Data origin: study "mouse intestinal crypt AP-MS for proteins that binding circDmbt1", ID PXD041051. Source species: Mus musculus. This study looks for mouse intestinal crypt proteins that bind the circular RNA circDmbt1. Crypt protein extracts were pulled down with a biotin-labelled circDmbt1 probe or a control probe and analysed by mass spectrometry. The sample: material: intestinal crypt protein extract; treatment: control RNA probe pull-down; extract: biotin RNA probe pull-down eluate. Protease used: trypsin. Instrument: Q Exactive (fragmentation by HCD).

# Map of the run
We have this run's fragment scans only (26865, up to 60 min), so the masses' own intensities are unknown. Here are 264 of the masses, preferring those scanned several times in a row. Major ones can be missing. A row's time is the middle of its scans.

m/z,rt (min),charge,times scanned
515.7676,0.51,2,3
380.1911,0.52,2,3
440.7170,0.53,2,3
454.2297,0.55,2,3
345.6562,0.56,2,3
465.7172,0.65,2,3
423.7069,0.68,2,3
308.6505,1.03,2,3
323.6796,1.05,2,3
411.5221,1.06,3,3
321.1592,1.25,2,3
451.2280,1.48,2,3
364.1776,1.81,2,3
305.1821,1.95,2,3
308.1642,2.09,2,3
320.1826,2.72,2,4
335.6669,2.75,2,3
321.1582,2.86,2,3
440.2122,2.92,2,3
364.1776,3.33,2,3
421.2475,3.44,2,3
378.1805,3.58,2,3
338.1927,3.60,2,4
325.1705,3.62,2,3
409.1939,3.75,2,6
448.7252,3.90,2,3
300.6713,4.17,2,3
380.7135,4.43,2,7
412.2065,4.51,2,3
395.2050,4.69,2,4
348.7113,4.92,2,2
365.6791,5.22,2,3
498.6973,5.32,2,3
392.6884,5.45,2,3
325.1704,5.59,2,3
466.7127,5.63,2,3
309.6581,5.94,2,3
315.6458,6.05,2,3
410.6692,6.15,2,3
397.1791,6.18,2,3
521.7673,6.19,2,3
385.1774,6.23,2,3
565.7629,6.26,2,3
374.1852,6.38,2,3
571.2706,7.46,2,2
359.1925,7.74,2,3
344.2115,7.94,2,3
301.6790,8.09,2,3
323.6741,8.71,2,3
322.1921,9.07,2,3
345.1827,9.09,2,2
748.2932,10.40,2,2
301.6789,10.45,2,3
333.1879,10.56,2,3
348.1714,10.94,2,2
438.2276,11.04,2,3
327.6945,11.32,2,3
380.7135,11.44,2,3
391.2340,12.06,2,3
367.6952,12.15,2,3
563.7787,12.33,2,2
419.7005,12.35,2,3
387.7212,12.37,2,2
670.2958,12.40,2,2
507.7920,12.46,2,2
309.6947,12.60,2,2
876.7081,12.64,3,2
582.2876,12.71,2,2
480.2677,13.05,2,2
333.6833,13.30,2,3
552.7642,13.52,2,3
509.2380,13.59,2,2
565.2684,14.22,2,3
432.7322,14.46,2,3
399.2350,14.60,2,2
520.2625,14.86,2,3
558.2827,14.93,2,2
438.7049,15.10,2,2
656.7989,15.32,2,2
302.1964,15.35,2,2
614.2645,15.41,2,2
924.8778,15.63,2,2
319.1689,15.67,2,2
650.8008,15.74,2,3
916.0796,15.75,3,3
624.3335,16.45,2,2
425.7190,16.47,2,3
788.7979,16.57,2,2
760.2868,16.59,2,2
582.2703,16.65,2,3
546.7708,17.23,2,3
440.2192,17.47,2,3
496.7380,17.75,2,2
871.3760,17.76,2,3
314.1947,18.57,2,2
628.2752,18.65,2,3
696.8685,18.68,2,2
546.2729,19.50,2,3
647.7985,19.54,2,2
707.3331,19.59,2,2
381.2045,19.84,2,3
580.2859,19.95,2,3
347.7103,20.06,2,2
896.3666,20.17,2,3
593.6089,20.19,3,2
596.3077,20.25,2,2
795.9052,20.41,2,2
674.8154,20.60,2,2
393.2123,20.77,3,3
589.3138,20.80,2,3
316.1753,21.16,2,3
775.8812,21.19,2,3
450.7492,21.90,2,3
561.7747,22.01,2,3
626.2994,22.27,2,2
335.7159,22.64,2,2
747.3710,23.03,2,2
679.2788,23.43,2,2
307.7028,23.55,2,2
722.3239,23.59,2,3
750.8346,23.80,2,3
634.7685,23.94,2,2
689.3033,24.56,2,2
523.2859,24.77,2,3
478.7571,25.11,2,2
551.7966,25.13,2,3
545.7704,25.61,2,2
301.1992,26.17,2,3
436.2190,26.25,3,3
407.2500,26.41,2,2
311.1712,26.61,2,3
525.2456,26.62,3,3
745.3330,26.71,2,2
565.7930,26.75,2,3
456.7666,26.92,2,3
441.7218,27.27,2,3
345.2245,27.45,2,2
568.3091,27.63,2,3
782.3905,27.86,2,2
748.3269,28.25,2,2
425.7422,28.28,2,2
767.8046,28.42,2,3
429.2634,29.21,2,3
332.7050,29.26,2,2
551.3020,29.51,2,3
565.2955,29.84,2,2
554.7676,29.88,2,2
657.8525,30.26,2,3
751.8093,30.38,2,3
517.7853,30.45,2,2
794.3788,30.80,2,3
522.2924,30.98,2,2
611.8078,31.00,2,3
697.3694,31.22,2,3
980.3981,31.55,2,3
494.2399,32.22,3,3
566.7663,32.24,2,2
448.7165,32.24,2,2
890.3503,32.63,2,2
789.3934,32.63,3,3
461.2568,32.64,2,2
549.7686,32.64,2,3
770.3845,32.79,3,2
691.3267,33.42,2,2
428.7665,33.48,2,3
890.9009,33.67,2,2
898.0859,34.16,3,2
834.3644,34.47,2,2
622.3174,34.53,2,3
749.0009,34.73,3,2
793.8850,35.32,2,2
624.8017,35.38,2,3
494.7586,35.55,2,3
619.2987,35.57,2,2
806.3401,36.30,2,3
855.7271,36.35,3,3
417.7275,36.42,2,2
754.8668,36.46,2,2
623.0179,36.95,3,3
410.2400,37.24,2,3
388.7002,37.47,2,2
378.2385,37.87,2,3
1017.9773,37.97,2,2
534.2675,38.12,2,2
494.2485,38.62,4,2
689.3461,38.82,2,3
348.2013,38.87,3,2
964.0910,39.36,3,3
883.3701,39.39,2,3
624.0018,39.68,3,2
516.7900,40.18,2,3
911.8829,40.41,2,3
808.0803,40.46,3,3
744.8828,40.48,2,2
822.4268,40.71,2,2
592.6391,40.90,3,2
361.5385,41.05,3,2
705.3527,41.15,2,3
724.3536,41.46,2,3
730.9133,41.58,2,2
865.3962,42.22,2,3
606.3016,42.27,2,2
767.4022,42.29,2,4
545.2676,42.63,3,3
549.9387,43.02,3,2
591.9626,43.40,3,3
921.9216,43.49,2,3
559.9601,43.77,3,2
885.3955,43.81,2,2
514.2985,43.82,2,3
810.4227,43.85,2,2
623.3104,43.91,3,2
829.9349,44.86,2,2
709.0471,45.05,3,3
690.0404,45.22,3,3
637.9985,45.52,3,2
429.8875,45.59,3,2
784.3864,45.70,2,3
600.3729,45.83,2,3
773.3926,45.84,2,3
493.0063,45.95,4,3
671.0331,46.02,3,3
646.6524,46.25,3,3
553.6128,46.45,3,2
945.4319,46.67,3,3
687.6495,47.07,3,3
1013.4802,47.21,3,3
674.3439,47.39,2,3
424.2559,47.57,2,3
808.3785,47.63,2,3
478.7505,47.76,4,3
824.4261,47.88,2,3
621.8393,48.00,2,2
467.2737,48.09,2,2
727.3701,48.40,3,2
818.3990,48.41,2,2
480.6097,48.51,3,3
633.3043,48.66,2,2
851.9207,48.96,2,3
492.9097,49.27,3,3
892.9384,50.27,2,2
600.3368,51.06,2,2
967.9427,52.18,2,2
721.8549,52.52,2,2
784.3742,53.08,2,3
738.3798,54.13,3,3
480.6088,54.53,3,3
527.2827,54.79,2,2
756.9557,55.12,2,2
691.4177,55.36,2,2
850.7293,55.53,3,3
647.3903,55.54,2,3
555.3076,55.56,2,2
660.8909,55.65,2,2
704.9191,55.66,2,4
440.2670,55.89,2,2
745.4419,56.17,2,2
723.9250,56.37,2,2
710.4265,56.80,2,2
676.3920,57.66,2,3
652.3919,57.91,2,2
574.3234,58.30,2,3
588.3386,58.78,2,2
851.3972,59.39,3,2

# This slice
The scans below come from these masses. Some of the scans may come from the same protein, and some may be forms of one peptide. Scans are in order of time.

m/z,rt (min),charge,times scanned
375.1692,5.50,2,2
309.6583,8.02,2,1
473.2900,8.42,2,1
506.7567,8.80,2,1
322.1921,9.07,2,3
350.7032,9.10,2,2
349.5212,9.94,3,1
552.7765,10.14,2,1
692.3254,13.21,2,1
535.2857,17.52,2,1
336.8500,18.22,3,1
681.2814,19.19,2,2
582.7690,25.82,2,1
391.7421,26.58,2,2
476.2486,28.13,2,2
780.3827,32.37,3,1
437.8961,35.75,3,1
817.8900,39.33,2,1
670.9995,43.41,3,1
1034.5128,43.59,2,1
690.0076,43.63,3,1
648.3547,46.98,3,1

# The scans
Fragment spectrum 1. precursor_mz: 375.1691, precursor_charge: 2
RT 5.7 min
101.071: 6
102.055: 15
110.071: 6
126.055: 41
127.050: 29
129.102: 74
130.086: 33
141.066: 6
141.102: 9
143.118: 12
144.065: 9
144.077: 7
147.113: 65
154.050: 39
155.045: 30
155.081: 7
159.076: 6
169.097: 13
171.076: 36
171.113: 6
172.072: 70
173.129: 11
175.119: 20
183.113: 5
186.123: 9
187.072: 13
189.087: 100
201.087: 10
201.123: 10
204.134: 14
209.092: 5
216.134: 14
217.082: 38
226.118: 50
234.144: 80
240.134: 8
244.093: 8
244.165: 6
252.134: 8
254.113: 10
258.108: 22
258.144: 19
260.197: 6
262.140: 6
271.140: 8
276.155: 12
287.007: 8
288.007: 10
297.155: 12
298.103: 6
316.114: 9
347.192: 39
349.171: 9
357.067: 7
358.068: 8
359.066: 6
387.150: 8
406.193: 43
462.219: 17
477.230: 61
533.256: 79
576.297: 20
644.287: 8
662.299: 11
Ions assigned: 189.087 is a2, 533.256 is y5, 129.102 is y1-H2O, 147.113 is y1, 347.192 is y3, 217.082 is b2, 130.086 is y1-NH3, 258.108 is ADA internal, 258.144 is y2-H2O, 462.219 is y4, 102.055 is imm. E, 276.155 is y2, 662.299 is y6, 316.114 is EAD internal, 644.287 is y6-H2O, 387.150 is EADA internal, 298.103 is EAD-H2O internal
Sequences that fit: {"SEADAEK": "99%"}
Protein: Nucleolin (Ncl, P09405)
Another precursor seems to contribute: GNVAGDSK (2+, m/z 374.19): 172.072 is b2, 234.144 is y2, 271.140 is b3, 349.171 is y3, 406.193 is y4, 477.230 is y5, 576.297 is y6

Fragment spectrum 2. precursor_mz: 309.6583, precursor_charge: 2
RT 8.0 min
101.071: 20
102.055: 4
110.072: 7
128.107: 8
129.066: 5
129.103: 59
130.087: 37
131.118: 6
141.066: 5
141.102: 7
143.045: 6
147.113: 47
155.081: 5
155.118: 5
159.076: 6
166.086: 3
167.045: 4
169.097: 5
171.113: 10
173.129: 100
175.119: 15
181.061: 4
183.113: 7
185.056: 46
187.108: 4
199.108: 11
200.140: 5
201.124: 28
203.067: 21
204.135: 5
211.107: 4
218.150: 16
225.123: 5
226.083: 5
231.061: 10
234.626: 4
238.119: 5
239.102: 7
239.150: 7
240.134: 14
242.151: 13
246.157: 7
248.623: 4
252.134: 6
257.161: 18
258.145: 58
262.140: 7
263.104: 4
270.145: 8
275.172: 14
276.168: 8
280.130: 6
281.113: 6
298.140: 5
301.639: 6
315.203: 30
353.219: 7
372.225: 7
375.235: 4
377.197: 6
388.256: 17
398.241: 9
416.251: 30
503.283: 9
Ions assigned: none
Sequences that fit: none found

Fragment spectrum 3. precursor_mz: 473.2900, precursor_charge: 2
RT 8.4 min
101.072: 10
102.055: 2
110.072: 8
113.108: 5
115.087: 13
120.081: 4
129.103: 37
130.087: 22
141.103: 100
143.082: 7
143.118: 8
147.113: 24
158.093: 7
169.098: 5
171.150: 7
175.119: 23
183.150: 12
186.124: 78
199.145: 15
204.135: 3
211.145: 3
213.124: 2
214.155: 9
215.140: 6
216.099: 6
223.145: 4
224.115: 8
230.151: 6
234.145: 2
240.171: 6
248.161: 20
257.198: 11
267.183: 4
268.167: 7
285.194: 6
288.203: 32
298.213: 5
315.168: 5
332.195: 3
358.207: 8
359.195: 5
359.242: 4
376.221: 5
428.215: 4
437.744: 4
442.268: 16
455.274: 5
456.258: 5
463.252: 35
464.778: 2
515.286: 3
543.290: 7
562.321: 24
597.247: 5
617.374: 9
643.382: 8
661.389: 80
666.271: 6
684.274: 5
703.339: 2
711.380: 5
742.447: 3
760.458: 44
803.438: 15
Ions assigned: 661.389 is y6, 186.124 is b1, 760.458 is y7, 129.103 is y1-H2O, 463.252 is y4, 147.113 is y1, 562.321 is y5, 130.087 is y1-NH3, 248.161 is y2, 199.145 is VV internal, 257.198 is a2, 101.072 is imm. Q, 643.382 is y6-H2O, 358.207 is y3-H2O, 268.167 is b2-NH3, 171.150 is VV-CO internal, 285.194 is b2, 216.099 is SQ internal, 230.151 is y2-H2O, 359.195 is y3-NH3, 376.221 is y3, 298.213 is VVV internal, 315.168 is VSQ internal, 267.183 is b2-H2O, 742.447 is y7-H2O, 464.778 is p-NH3 2+
Sequences that fit: {"[Carbamidomethyl]-KVVVSQTK": "90%"}
Protein: Nucleolin (Ncl, P09405)

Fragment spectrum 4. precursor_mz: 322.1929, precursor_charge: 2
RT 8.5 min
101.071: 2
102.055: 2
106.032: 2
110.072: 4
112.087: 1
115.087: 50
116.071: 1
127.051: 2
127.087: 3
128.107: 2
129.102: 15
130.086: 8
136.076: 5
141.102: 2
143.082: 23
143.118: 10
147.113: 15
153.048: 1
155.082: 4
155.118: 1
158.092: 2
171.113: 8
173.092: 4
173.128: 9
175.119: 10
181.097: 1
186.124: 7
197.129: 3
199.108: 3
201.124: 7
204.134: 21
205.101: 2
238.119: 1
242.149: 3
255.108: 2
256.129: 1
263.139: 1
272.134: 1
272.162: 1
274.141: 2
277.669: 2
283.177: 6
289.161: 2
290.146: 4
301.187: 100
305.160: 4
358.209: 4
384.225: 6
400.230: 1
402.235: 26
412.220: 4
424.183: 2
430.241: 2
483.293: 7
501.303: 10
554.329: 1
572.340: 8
Ions assigned: 301.187 is y3, 115.087 is a2, 402.235 is y4, 143.082 is b2, 204.134 is y2, 147.113 is y1, 129.102 is y1-H2O, 501.303 is y5, 143.118 is AV-CO internal, 173.128 is VT-CO internal, 130.086 is y1-NH3, 171.113 is AV internal, 572.340 is y6, 483.293 is y5-H2O, 201.124 is VT internal, 186.124 is y2-H2O, 283.177 is y3-H2O, 384.225 is y4-H2O, 155.082 is PG internal, 199.108 is TP internal, 127.087 is PG-CO internal, 242.149 is b3, 277.669 is y6-H2O 2+, 272.162 is AVT internal, 256.129 is TPG internal, 554.329 is y6-H2O, 181.097 is TP-H2O internal, 238.119 is TPG-H2O internal
Sequences that fit: {"AAVTPGK": "99%"}
Protein: Nucleolin (Ncl, P09405)

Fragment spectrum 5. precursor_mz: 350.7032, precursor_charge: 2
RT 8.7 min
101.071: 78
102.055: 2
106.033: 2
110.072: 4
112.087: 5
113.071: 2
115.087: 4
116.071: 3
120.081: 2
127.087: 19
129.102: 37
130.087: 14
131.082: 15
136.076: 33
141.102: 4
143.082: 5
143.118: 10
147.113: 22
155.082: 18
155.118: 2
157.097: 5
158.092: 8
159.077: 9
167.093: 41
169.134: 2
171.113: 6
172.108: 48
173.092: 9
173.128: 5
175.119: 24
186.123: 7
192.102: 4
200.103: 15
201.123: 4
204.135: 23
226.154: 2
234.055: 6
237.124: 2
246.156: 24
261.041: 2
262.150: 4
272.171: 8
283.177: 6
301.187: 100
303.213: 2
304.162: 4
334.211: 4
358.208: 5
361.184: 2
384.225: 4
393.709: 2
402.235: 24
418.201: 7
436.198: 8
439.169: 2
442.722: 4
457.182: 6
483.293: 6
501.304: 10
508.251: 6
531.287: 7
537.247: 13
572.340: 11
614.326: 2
Compared with scan 4, the neutral mass is about 57.02 Da heavier. Recurring here: scan 4's y1, y2, y3, y4, y5 and y6. Shifted by that mass: that scan's b2 to 200.103.
Ions assigned: 301.187 is y3, 101.071 is a1, 172.108 is a2, 129.102 is y1-H2O, 402.235 is y4, 204.135 is y2, 147.113 is y1, 127.087 is PG-CO internal, 155.082 is PG internal, 200.103 is b2, 130.087 is y1-NH3, 572.340 is y6, 143.118 is AV-CO internal, 501.304 is y5, 186.123 is y2-H2O, 171.113 is AV internal, 483.293 is y5-H2O, 283.177 is y3-H2O, 173.128 is VT-CO internal, 384.225 is y4-H2O, 201.123 is VT internal
Sequences that fit: {"[Carbamidomethyl]-AAVTPGK": "90%"}
Protein: Nucleolin (Ncl, P09405)

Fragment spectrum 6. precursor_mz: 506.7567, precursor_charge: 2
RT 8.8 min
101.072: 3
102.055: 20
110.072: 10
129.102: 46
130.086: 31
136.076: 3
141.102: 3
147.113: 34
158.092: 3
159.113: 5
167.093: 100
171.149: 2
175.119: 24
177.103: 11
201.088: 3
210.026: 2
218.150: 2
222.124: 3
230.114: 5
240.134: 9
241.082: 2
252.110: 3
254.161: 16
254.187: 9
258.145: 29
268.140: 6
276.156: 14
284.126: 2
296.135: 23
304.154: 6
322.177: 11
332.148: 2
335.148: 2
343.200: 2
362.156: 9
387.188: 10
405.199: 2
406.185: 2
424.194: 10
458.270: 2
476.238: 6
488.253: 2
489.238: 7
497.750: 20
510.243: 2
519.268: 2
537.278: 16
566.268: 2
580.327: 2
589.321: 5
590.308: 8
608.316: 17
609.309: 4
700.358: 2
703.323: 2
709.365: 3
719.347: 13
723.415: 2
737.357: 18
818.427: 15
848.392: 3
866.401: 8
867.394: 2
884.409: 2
Ions assigned: 167.093 is a1, 129.102 is y1-H2O, 147.113 is y1, 130.086 is y1-NH3, 258.145 is y2-H2O, 296.135 is b2, 497.750 is p-H2O 2+, 102.055 is imm. E, 737.357 is b6, 608.316 is b5, 537.278 is b4, 818.427 is y7, 276.156 is y2, 719.347 is b6-H2O, 387.188 is y3-H2O, 424.194 is b3, 110.072 is imm. H, 590.308 is b5-H2O, 866.401 is b7, 476.238 is y4, 268.140 is a2, 230.114 is TQ internal, 589.321 is y5, 709.365 is a6, 101.072 is imm. Q, 848.392 is b7-H2O, 201.088 is AE internal, 406.185 is b3-H2O, 700.358 is y6-NH3, 343.200 is TQL internal, 405.199 is y3, 519.268 is b4-H2O
Sequences that fit: {"H[Carbamidomethyl]TQLAEEK": "45%", "[Carbamidomethyl]-HTQLAEEK": "45%"}
Protein: Myosin-11 (Myh11, O08638)

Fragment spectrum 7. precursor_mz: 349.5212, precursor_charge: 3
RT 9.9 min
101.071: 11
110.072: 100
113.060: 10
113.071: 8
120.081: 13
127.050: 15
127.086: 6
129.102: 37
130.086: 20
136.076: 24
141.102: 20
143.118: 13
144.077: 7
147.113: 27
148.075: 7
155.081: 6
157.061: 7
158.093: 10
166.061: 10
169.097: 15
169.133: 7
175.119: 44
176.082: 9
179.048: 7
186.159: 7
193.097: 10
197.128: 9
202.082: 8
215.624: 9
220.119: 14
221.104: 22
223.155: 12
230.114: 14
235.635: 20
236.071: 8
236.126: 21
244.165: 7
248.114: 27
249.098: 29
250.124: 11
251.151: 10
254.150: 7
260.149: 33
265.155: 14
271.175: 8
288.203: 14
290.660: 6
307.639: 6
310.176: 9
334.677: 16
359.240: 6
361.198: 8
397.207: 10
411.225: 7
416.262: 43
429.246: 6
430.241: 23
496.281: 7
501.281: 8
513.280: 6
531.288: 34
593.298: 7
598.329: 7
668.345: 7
Ions assigned: 110.072 is imm. H, 175.119 is y1, 416.262 is y4, 531.288 is y5, 249.098 is b2-NH3, 248.114 is b2-H2O, 334.677 is y6 2+, 288.203 is y2, 250.124 is b4-NH3 2+, 101.071 is a1, 158.093 is y1-NH3, 271.175 is y2-NH3, 361.198 is b3-H2O, 668.345 is y6, 359.240 is y3, 513.280 is y5-H2O, 307.639 is b5-NH3 2+
Sequences that fit: {"QHIHDGALR": "99%"}
Protein: Mannosyl-oligosaccharide glucosidase (Mogs, Q80UM7)

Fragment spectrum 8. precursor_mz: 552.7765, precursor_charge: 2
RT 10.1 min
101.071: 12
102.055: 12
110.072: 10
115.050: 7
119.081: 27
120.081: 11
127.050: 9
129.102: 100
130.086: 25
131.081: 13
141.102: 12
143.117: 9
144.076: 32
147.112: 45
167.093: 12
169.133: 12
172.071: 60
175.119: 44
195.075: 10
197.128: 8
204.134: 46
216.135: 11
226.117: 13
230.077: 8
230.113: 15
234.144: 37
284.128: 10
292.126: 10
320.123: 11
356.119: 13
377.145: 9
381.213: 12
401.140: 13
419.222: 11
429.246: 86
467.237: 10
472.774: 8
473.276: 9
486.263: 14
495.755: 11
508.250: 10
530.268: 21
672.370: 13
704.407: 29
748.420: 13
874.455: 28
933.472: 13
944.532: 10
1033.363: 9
Ions assigned: 129.102 is y1-H2O, 429.246 is y4, 172.071 is b2, 204.134 is y2, 147.112 is y1, 144.076 is a2, 704.407 is y6, 130.086 is y1-NH3, 933.472 is y9, 401.140 is b5, 101.071 is imm. Q, 120.081 is imm. F, 495.755 is y10 2+, 320.123 is GDF internal, 467.237 is y9 2+, 377.145 is GGDF internal, 230.077 is GGD internal, 115.050 is b1
Sequences that fit: {"[Carbamidomethyl]-GGGGDFKPQGK": "70%"}
Protein: Nucleolin (Ncl, P09405), if the peptide is right

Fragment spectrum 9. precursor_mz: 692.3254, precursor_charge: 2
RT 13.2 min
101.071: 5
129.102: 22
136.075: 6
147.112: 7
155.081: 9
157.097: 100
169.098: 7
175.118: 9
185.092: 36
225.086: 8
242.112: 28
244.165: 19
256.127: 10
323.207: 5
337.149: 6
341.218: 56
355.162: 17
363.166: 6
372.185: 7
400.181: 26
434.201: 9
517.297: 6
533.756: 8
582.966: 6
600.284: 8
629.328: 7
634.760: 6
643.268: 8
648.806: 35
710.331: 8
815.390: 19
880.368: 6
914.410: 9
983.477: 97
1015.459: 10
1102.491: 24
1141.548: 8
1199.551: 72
Ions assigned: none
Sequences that fit: none found

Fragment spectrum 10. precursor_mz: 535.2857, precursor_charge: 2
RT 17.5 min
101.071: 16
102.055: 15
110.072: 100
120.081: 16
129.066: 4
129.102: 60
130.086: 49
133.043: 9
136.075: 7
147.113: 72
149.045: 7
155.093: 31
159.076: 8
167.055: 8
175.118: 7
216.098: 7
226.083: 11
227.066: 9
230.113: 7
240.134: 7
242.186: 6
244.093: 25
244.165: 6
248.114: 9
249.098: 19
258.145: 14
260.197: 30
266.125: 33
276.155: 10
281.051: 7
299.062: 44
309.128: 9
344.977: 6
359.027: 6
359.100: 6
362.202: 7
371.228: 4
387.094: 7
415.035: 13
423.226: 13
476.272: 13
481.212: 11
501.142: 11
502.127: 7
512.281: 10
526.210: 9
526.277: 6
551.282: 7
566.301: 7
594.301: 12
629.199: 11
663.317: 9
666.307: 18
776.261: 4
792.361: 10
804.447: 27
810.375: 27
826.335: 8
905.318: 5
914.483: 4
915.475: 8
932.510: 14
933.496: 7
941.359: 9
Ions assigned: 110.072 is imm. H, 147.113 is y1, 129.102 is y1-H2O, 130.086 is y1-NH3, 266.125 is b2, 260.197 is y2, 810.375 is b7, 804.447 is y7, 249.098 is b2-NH3, 101.071 is imm. Q, 102.055 is imm. E, 932.510 is y8, 476.272 is y4, 594.301 is b5, 481.212 is b4, 792.361 is b7-H2O, 663.317 is b6-H2O, 248.114 is b2-H2O, 915.475 is y8-NH3, 216.098 is TN internal, 230.113 is QT internal, 566.301 is a5, 526.277 is p-H2O 2+, 242.186 is y2-H2O, 371.228 is y3-H2O
Sequences that fit: {"HQTNISELK": "99%"}
Protein: Band 4.1-like protein 3 (Epb41l3, Q9WV92)

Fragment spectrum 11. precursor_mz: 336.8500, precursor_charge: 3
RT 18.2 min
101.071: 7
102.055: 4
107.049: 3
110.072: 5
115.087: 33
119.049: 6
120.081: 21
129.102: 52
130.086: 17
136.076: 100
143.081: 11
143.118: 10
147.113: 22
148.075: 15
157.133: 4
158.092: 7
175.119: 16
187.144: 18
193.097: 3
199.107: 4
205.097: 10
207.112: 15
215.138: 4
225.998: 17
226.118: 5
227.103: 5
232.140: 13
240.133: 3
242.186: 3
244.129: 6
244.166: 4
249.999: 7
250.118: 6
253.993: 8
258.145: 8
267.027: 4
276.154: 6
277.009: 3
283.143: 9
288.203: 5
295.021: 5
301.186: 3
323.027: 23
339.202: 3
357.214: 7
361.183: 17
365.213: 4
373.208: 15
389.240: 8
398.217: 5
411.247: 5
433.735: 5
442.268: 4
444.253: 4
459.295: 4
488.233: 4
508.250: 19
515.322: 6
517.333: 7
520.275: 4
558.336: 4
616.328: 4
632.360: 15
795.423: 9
Ions assigned: 136.076 is imm. Y, 129.102 is y1-H2O, 115.087 is a2, 147.113 is y1, 130.086 is y1-NH3, 632.360 is y5, 143.081 is b2, 795.423 is y6, 389.240 is y3, 258.145 is y2-H2O, 517.333 is y4, 357.214 is DKL internal, 276.154 is y2, 398.217 is y6 2+, 433.735 is y7 2+, 520.275 is YDKL internal, 102.055 is imm. E
Sequences that fit: {"AAAYDKLEK": "99%"}
Protein: Myosin-11 (Myh11, O08638)

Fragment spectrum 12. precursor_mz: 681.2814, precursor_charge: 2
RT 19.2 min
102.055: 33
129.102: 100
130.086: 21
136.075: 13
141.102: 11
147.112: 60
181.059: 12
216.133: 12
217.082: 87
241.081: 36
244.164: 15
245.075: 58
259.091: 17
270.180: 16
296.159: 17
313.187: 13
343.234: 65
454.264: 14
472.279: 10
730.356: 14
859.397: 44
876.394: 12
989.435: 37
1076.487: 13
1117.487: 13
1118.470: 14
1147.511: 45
Ions assigned: 129.102 is y1-H2O, 217.082 is a2, 343.234 is y3, 147.112 is y1, 245.075 is b2, 859.397 is y7, 241.081 is EE-H2O internal, 102.055 is imm. E, 130.086 is y1-NH3, 259.091 is EE internal, 730.356 is y6, 454.264 is y4-H2O, 1117.487 is y9, 472.279 is y4
Sequences that fit: {"DEEEEEEEPVK": "99%"}
Protein: Nucleolin (Ncl, P09405)

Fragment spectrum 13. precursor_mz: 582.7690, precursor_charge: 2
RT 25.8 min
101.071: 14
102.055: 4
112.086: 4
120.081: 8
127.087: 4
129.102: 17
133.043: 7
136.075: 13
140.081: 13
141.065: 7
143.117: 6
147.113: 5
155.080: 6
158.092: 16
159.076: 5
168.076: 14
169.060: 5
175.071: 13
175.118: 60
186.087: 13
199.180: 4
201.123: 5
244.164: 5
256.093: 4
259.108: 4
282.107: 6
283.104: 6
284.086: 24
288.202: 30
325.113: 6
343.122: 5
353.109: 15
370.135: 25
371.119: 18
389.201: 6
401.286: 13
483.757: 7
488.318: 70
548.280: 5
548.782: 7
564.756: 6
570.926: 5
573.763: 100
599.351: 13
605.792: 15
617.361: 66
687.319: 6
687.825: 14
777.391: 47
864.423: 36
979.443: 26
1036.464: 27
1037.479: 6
Ions assigned: 573.763 is p-H2O 2+, 488.318 is y4, 617.361 is y5, 175.118 is y1, 777.391 is y6, 864.423 is y7, 288.202 is y2, 1036.464 is y9, 979.443 is y8, 370.135 is b4-H2O, 284.086 is b3-NH3, 371.119 is b4-NH3, 158.092 is a2, 168.076 is b2-H2O, 101.071 is a1, 186.087 is b2, 401.286 is y3, 599.351 is y5-H2O, 133.043 is imm. C(cam), 389.201 is y6 2+, 283.104 is b3-H2O, 201.123 is SI internal, 169.060 is b2-NH3, 102.055 is imm. E, 112.086 is imm. R-NH3
Sequences that fit: {"QGDSC[Carbamidomethyl]ESIIR": "99%"}
Protein: Leucine--tRNA ligase, cytoplasmic (Lars1, Q8BMJ2)

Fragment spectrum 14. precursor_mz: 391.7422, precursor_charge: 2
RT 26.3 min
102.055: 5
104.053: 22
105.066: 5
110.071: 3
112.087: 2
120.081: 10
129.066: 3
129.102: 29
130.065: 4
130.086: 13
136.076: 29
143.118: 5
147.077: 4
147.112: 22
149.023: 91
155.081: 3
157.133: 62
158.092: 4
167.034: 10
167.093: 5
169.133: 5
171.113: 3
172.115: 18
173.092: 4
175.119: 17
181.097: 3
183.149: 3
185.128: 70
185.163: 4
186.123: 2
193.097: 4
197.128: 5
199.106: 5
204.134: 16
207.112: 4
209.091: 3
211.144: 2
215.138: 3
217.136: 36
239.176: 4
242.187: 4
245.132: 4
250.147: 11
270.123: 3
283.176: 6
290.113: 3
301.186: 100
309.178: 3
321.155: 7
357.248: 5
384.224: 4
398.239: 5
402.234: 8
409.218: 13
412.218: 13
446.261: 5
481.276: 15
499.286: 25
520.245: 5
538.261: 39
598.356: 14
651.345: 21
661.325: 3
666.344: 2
Ions assigned: 301.186 is y3, 185.128 is b2, 157.133 is a2, 129.102 is y1-H2O, 499.286 is y5, 147.112 is y1, 204.134 is y2, 481.276 is y5-H2O, 598.356 is y6, 130.086 is y1-NH3, 250.147 is y5 2+, 402.234 is y4, 283.176 is y3-H2O, 197.128 is VP internal, 169.133 is VP-CO internal, 199.106 is PT internal, 384.224 is y4-H2O, 155.081 is PG internal, 171.113 is PT-CO internal, 181.097 is PT-H2O internal, 186.123 is y2-H2O
Sequences that fit: {"ALVPTPGK": "99%"}
Protein: Nucleolin (Ncl, P09405)

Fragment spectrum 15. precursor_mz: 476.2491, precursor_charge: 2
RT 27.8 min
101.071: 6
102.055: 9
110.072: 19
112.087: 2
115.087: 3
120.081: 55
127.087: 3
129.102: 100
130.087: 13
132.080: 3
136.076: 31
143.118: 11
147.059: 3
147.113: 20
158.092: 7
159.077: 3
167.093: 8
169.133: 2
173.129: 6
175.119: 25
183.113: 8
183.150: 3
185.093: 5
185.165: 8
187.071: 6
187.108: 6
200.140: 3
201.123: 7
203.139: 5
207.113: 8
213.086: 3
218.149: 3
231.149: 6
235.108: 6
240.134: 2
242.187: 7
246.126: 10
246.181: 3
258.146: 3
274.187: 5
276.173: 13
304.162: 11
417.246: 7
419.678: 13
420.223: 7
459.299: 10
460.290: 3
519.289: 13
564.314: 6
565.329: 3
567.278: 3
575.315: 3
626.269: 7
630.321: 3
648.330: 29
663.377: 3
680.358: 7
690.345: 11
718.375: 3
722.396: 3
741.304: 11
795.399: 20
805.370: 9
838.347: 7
Ions assigned: 129.102 is a1, 120.081 is imm. F, 648.330 is y6, 175.119 is y1, 795.399 is y7, 519.289 is y5, 276.173 is a2, 690.345 is b6, 304.162 is b2, 102.055 is imm. E, 158.092 is y1-NH3, 420.223 is y4, 187.108 is VS internal, 159.077 is SA internal, 258.146 is VSA internal, 630.321 is y6-H2O, 112.087 is imm. R-NH3, 240.134 is VSA-H2O internal
Sequences that fit: {"[Carbamidomethyl]-VFEVSASR": "85%"}
Protein: Leucine--tRNA ligase, cytoplasmic (Lars1, Q8BMJ2)

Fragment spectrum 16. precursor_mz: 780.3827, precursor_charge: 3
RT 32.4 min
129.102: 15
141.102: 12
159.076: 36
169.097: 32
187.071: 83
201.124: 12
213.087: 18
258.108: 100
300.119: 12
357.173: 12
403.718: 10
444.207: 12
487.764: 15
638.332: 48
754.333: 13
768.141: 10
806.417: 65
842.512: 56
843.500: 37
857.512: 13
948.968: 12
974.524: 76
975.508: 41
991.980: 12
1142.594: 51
Ions assigned: 258.108 is b3, 187.071 is b2, 974.524 is y9, 806.417 is y7, 1142.594 is y11, 638.332 is y5, 159.076 is a2, 169.097 is AP internal, 213.087 is PD internal, 487.764 is y9 2+, 991.980 is y21 2+, 300.119 is SPD internal, 141.102 is AP-CO internal, 357.173 is b4, 444.207 is b5, 403.718 is y7 2+
Sequences that fit: {"DAAVSPDLGAGGDAPAPAPAPAH[Carbamidomethyl]TR": "35%"}
Protein: Diacylglycerol O-acyltransferase 1 (Dgat1, Q9Z2A7), if the peptide is right

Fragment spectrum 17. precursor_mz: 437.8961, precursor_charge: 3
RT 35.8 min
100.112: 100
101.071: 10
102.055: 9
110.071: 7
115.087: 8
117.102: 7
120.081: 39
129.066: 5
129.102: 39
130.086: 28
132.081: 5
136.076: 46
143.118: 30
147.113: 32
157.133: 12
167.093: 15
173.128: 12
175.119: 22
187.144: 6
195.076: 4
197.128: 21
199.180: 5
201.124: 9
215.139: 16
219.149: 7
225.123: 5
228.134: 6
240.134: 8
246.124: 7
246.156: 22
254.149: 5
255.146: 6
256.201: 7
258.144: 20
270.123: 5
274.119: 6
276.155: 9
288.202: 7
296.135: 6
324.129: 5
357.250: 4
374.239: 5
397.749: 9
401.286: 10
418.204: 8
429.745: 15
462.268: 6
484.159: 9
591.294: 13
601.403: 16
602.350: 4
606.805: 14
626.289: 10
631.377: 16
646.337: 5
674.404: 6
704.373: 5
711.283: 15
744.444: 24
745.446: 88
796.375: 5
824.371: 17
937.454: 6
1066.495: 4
Ions assigned: 129.102 is y1-H2O, 147.113 is y1, 130.086 is y1-NH3, 258.144 is y2-H2O, 606.805 is y9 2+, 102.055 is imm. E, 276.155 is y2, 110.071 is imm. H, 462.268 is y7 2+
Sequences that fit: {"VC[Carbamidomethyl]EH[Carbamidomethyl]LNLLEK": "35%"}
Protein: Band 4.1-like protein 3 (Epb41l3, Q9WV92) (or a close relative), if the peptide is right

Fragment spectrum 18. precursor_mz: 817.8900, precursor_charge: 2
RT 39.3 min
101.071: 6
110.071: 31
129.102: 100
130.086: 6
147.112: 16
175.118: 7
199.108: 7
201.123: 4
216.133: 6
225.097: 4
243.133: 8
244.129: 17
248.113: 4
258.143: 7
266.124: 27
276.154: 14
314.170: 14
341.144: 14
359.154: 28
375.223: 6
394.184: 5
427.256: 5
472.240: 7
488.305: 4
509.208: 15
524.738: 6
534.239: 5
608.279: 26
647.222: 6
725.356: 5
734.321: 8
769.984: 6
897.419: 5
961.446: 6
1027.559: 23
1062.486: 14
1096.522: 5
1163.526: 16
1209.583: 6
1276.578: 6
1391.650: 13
Ions assigned: 129.102 is a1, 359.154 is b3, 244.129 is b2, 147.112 is y1, 1163.526 is y10, 276.154 is y2, 1062.486 is y9, 314.170 is LAE internal, 341.144 is b3-H2O, 1391.650 is y12, 734.321 is y6, 258.143 is y2-H2O, 472.240 is b4, 216.133 is a2, 130.086 is y1-NH3, 961.446 is y8, 534.239 is y4
Sequences that fit: {"[Carbamidomethyl]-VSDLTTNLAEEEEK": "65%"}
Protein: Myosin-11 (Myh11, O08638), if the peptide is right

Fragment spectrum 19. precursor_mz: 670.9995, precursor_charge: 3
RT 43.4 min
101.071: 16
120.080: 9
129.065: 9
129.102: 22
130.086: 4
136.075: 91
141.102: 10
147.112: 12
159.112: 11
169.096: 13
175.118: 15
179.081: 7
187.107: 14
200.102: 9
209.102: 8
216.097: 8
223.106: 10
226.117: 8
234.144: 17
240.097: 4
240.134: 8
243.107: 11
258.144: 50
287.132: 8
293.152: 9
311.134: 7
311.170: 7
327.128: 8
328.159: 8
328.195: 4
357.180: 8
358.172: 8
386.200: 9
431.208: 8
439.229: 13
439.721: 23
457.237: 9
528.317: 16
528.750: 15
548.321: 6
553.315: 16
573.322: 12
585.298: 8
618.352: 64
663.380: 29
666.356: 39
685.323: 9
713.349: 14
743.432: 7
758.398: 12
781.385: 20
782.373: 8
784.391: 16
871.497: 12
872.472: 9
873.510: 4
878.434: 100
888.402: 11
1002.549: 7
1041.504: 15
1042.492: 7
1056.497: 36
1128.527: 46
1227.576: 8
Ions assigned: 878.434 is y7, 136.075 is imm. Y, 258.144 is AVS internal, 1128.527 is y9, 666.356 is y5, 439.721 is y7 2+, 781.385 is y6, 784.391 is b9, 101.071 is imm. Q, 1041.504 is y8, 175.118 is y1, 713.349 is b8, 187.107 is b2, 439.229 is y3, 169.096 is b2-H2O, 159.112 is a2, 200.102 is AQ internal, 386.200 is b5, 457.237 is b6, 129.065 is GA internal, 585.298 is b7, 327.128 is PDN internal, 216.097 is SGA internal, 240.134 is AVS-H2O internal, 226.117 is b3-H2O, 431.208 is y7-NH3 2+, 328.159 is AQQ internal, 287.132 is SGAA internal
Sequences that fit: {"VSGAAAQQAVSYPDNLTYR": "99%"}
Protein: Diacylglycerol O-acyltransferase 1 (Dgat1, Q9Z2A7)

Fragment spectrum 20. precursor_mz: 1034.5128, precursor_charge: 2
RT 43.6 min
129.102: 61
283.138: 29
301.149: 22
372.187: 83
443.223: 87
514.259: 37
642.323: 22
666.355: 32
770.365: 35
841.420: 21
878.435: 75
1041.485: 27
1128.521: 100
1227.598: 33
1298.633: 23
Against scan 19, this peptide measures about 57.03 Da heavier. Recurring here: that scan's y5, y7, y8 and y9. Shifted by that mass: scan 19's b5 to 443.223, b6 to 514.259, b7 to 642.323, b9 to 841.420.
Ions assigned: 1128.521 is y9, 443.223 is b5, 372.187 is b4, 878.435 is y7, 129.102 is a1, 514.259 is b6, 770.365 is b8, 1227.598 is y10, 666.355 is y5, 283.138 is b3-H2O, 1041.485 is y8, 1298.633 is y11, 301.149 is b3, 642.323 is b7, 841.420 is b9
Sequences that fit: {"[Carbamidomethyl]-VSGAAAQQAVSYPDNLTYR": "75%"}
Protein: Diacylglycerol O-acyltransferase 1 (Dgat1, Q9Z2A7), if the peptide is right

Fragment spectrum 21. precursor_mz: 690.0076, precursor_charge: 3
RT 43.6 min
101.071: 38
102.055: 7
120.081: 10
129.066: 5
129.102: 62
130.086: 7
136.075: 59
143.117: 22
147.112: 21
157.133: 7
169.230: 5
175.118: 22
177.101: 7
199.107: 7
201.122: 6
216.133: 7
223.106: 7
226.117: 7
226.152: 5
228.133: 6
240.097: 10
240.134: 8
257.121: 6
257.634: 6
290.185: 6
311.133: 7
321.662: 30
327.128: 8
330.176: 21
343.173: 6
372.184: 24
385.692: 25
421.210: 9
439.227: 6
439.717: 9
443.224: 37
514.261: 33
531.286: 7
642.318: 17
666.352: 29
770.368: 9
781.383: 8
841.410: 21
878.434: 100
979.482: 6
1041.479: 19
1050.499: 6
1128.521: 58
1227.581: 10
Relative to scan 19, this peptide measures about 57.02 Da heavier. Recurring here: scan 19's y1, y3, y5, y6, y7, y7 2+ and y9. Shifted by that mass: scan 19's b5 to 443.224, b6 to 514.261, b7 to 642.318, b8 to 770.368, b9 to 841.410.
Ions assigned: 878.434 is y7, 129.102 is a1, 136.075 is imm. Y, 1128.521 is y9, 101.071 is imm. Q, 443.224 is b5, 514.261 is b6, 666.352 is y5, 372.184 is b4, 175.118 is y1, 841.410 is b9, 1041.479 is y8, 642.318 is b7, 1227.581 is y10, 439.717 is y7 2+, 770.368 is b8, 421.210 is y3-H2O, 327.128 is PDN internal, 781.383 is y6, 226.117 is b2-H2O, 216.133 is a2, 257.121 is QQ internal, 228.133 is NL internal, 439.227 is y3, 129.066 is GA internal
Sequences that fit: {"[Carbamidomethyl]-VSGAAAQQAVSYPDNLTYR": "70%"}
Protein: Diacylglycerol O-acyltransferase 1 (Dgat1, Q9Z2A7), if the peptide is right

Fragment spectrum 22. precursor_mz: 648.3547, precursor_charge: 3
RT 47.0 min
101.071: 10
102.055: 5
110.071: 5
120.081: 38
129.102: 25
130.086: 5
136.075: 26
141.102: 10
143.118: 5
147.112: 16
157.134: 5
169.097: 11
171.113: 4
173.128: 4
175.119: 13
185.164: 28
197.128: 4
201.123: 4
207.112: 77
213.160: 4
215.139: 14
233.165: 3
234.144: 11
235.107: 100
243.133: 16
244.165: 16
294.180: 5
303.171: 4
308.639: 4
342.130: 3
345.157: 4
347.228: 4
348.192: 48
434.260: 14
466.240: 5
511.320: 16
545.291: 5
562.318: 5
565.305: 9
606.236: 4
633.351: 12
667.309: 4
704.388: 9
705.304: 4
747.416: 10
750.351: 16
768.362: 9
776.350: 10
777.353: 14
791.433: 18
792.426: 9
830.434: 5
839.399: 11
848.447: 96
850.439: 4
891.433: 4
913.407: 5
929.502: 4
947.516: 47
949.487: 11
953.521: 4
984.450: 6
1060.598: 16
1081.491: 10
Ions assigned: 848.447 is y9, 348.192 is SFL internal, 947.516 is y10, 120.081 is imm. F, 129.102 is y1-H2O, 147.112 is y1, 1060.598 is y11, 434.260 is y4, 633.351 is y6, 234.144 is y2, 101.071 is imm. Q, 704.388 is y7, 830.434 is y9-H2O, 130.086 is y1-NH3, 545.291 is y5-NH3, 562.318 is y5, 929.502 is y10-H2O, 347.228 is y3
Sequences that fit: {"M[Oxidation]VFVRSFLVGSAAQSLSK": "99%"}
Protein: Peroxisomal acyl-coenzyme A oxidase 1 (Acox1, Q9R0H0)

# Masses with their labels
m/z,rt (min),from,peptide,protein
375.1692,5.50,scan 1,SEADAEK,Ncl
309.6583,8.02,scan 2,unassigned,-
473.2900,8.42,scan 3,[Carbamidomethyl]-KVVVSQTK,Ncl
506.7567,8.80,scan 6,H[Carbamidomethyl]TQLAEEK (site uncertain),Myh11
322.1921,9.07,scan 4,AAVTPGK,Ncl
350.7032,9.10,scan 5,[Carbamidomethyl]-AAVTPGK,Ncl
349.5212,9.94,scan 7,QHIHDGALR,Mogs
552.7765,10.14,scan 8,[Carbamidomethyl]-GGGGDFKPQGK (uncertain),"Ncl, if the peptide is right"
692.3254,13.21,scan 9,unassigned,-
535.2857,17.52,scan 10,HQTNISELK,Epb41l3
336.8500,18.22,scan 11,AAAYDKLEK,Myh11
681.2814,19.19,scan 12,DEEEEEEEPVK,Ncl
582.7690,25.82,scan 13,QGDSC[Carbamidomethyl]ESIIR,Lars1
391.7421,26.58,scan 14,ALVPTPGK,Ncl
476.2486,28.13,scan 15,[Carbamidomethyl]-VFEVSASR,Lars1
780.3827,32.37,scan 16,DAAVSPDLGAGGDAPAPAPAPAH[Carbamidomethyl]TR (only a guess),"Dgat1, if the peptide is right"
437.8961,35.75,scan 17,VC[Carbamidomethyl]EH[Carbamidomethyl]LNLLEK (only a guess),"Epb41l3 (or a close relative), if the peptide is right"
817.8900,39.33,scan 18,[Carbamidomethyl]-VSDLTTNLAEEEEK (uncertain),"Myh11, if the peptide is right"
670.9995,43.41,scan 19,VSGAAAQQAVSYPDNLTYR,Dgat1
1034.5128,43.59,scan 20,[Carbamidomethyl]-VSGAAAQQAVSYPDNLTYR (uncertain),"Dgat1, if the peptide is right"
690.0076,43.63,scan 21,[Carbamidomethyl]-VSGAAAQQAVSYPDNLTYR (uncertain),"Dgat1, if the peptide is right"
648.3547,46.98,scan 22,M[Oxidation]VFVRSFLVGSAAQSLSK,Acox1

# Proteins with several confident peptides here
- Scans 1, 3, 4, 5, 12 and 14: 5 peptides of Nucleolin (Ncl, P09405). These scans cover residues 63-70, 81-87, 117-124, 266-276 and 440-446 of its 707 residues. Scan 8 may belong here too.
- Scans 6 and 11: 2 peptides of Myosin-11 (Myh11, O08638). These scans cover residues 882-889 and 1412-1420 of its 1972 residues. Scan 18 may belong here too.
- Scans 13 and 15: 2 peptides of Leucine--tRNA ligase, cytoplasmic (Lars1, Q8BMJ2). These scans cover residues 29-36 and 1091-1100 of its 1178 residues.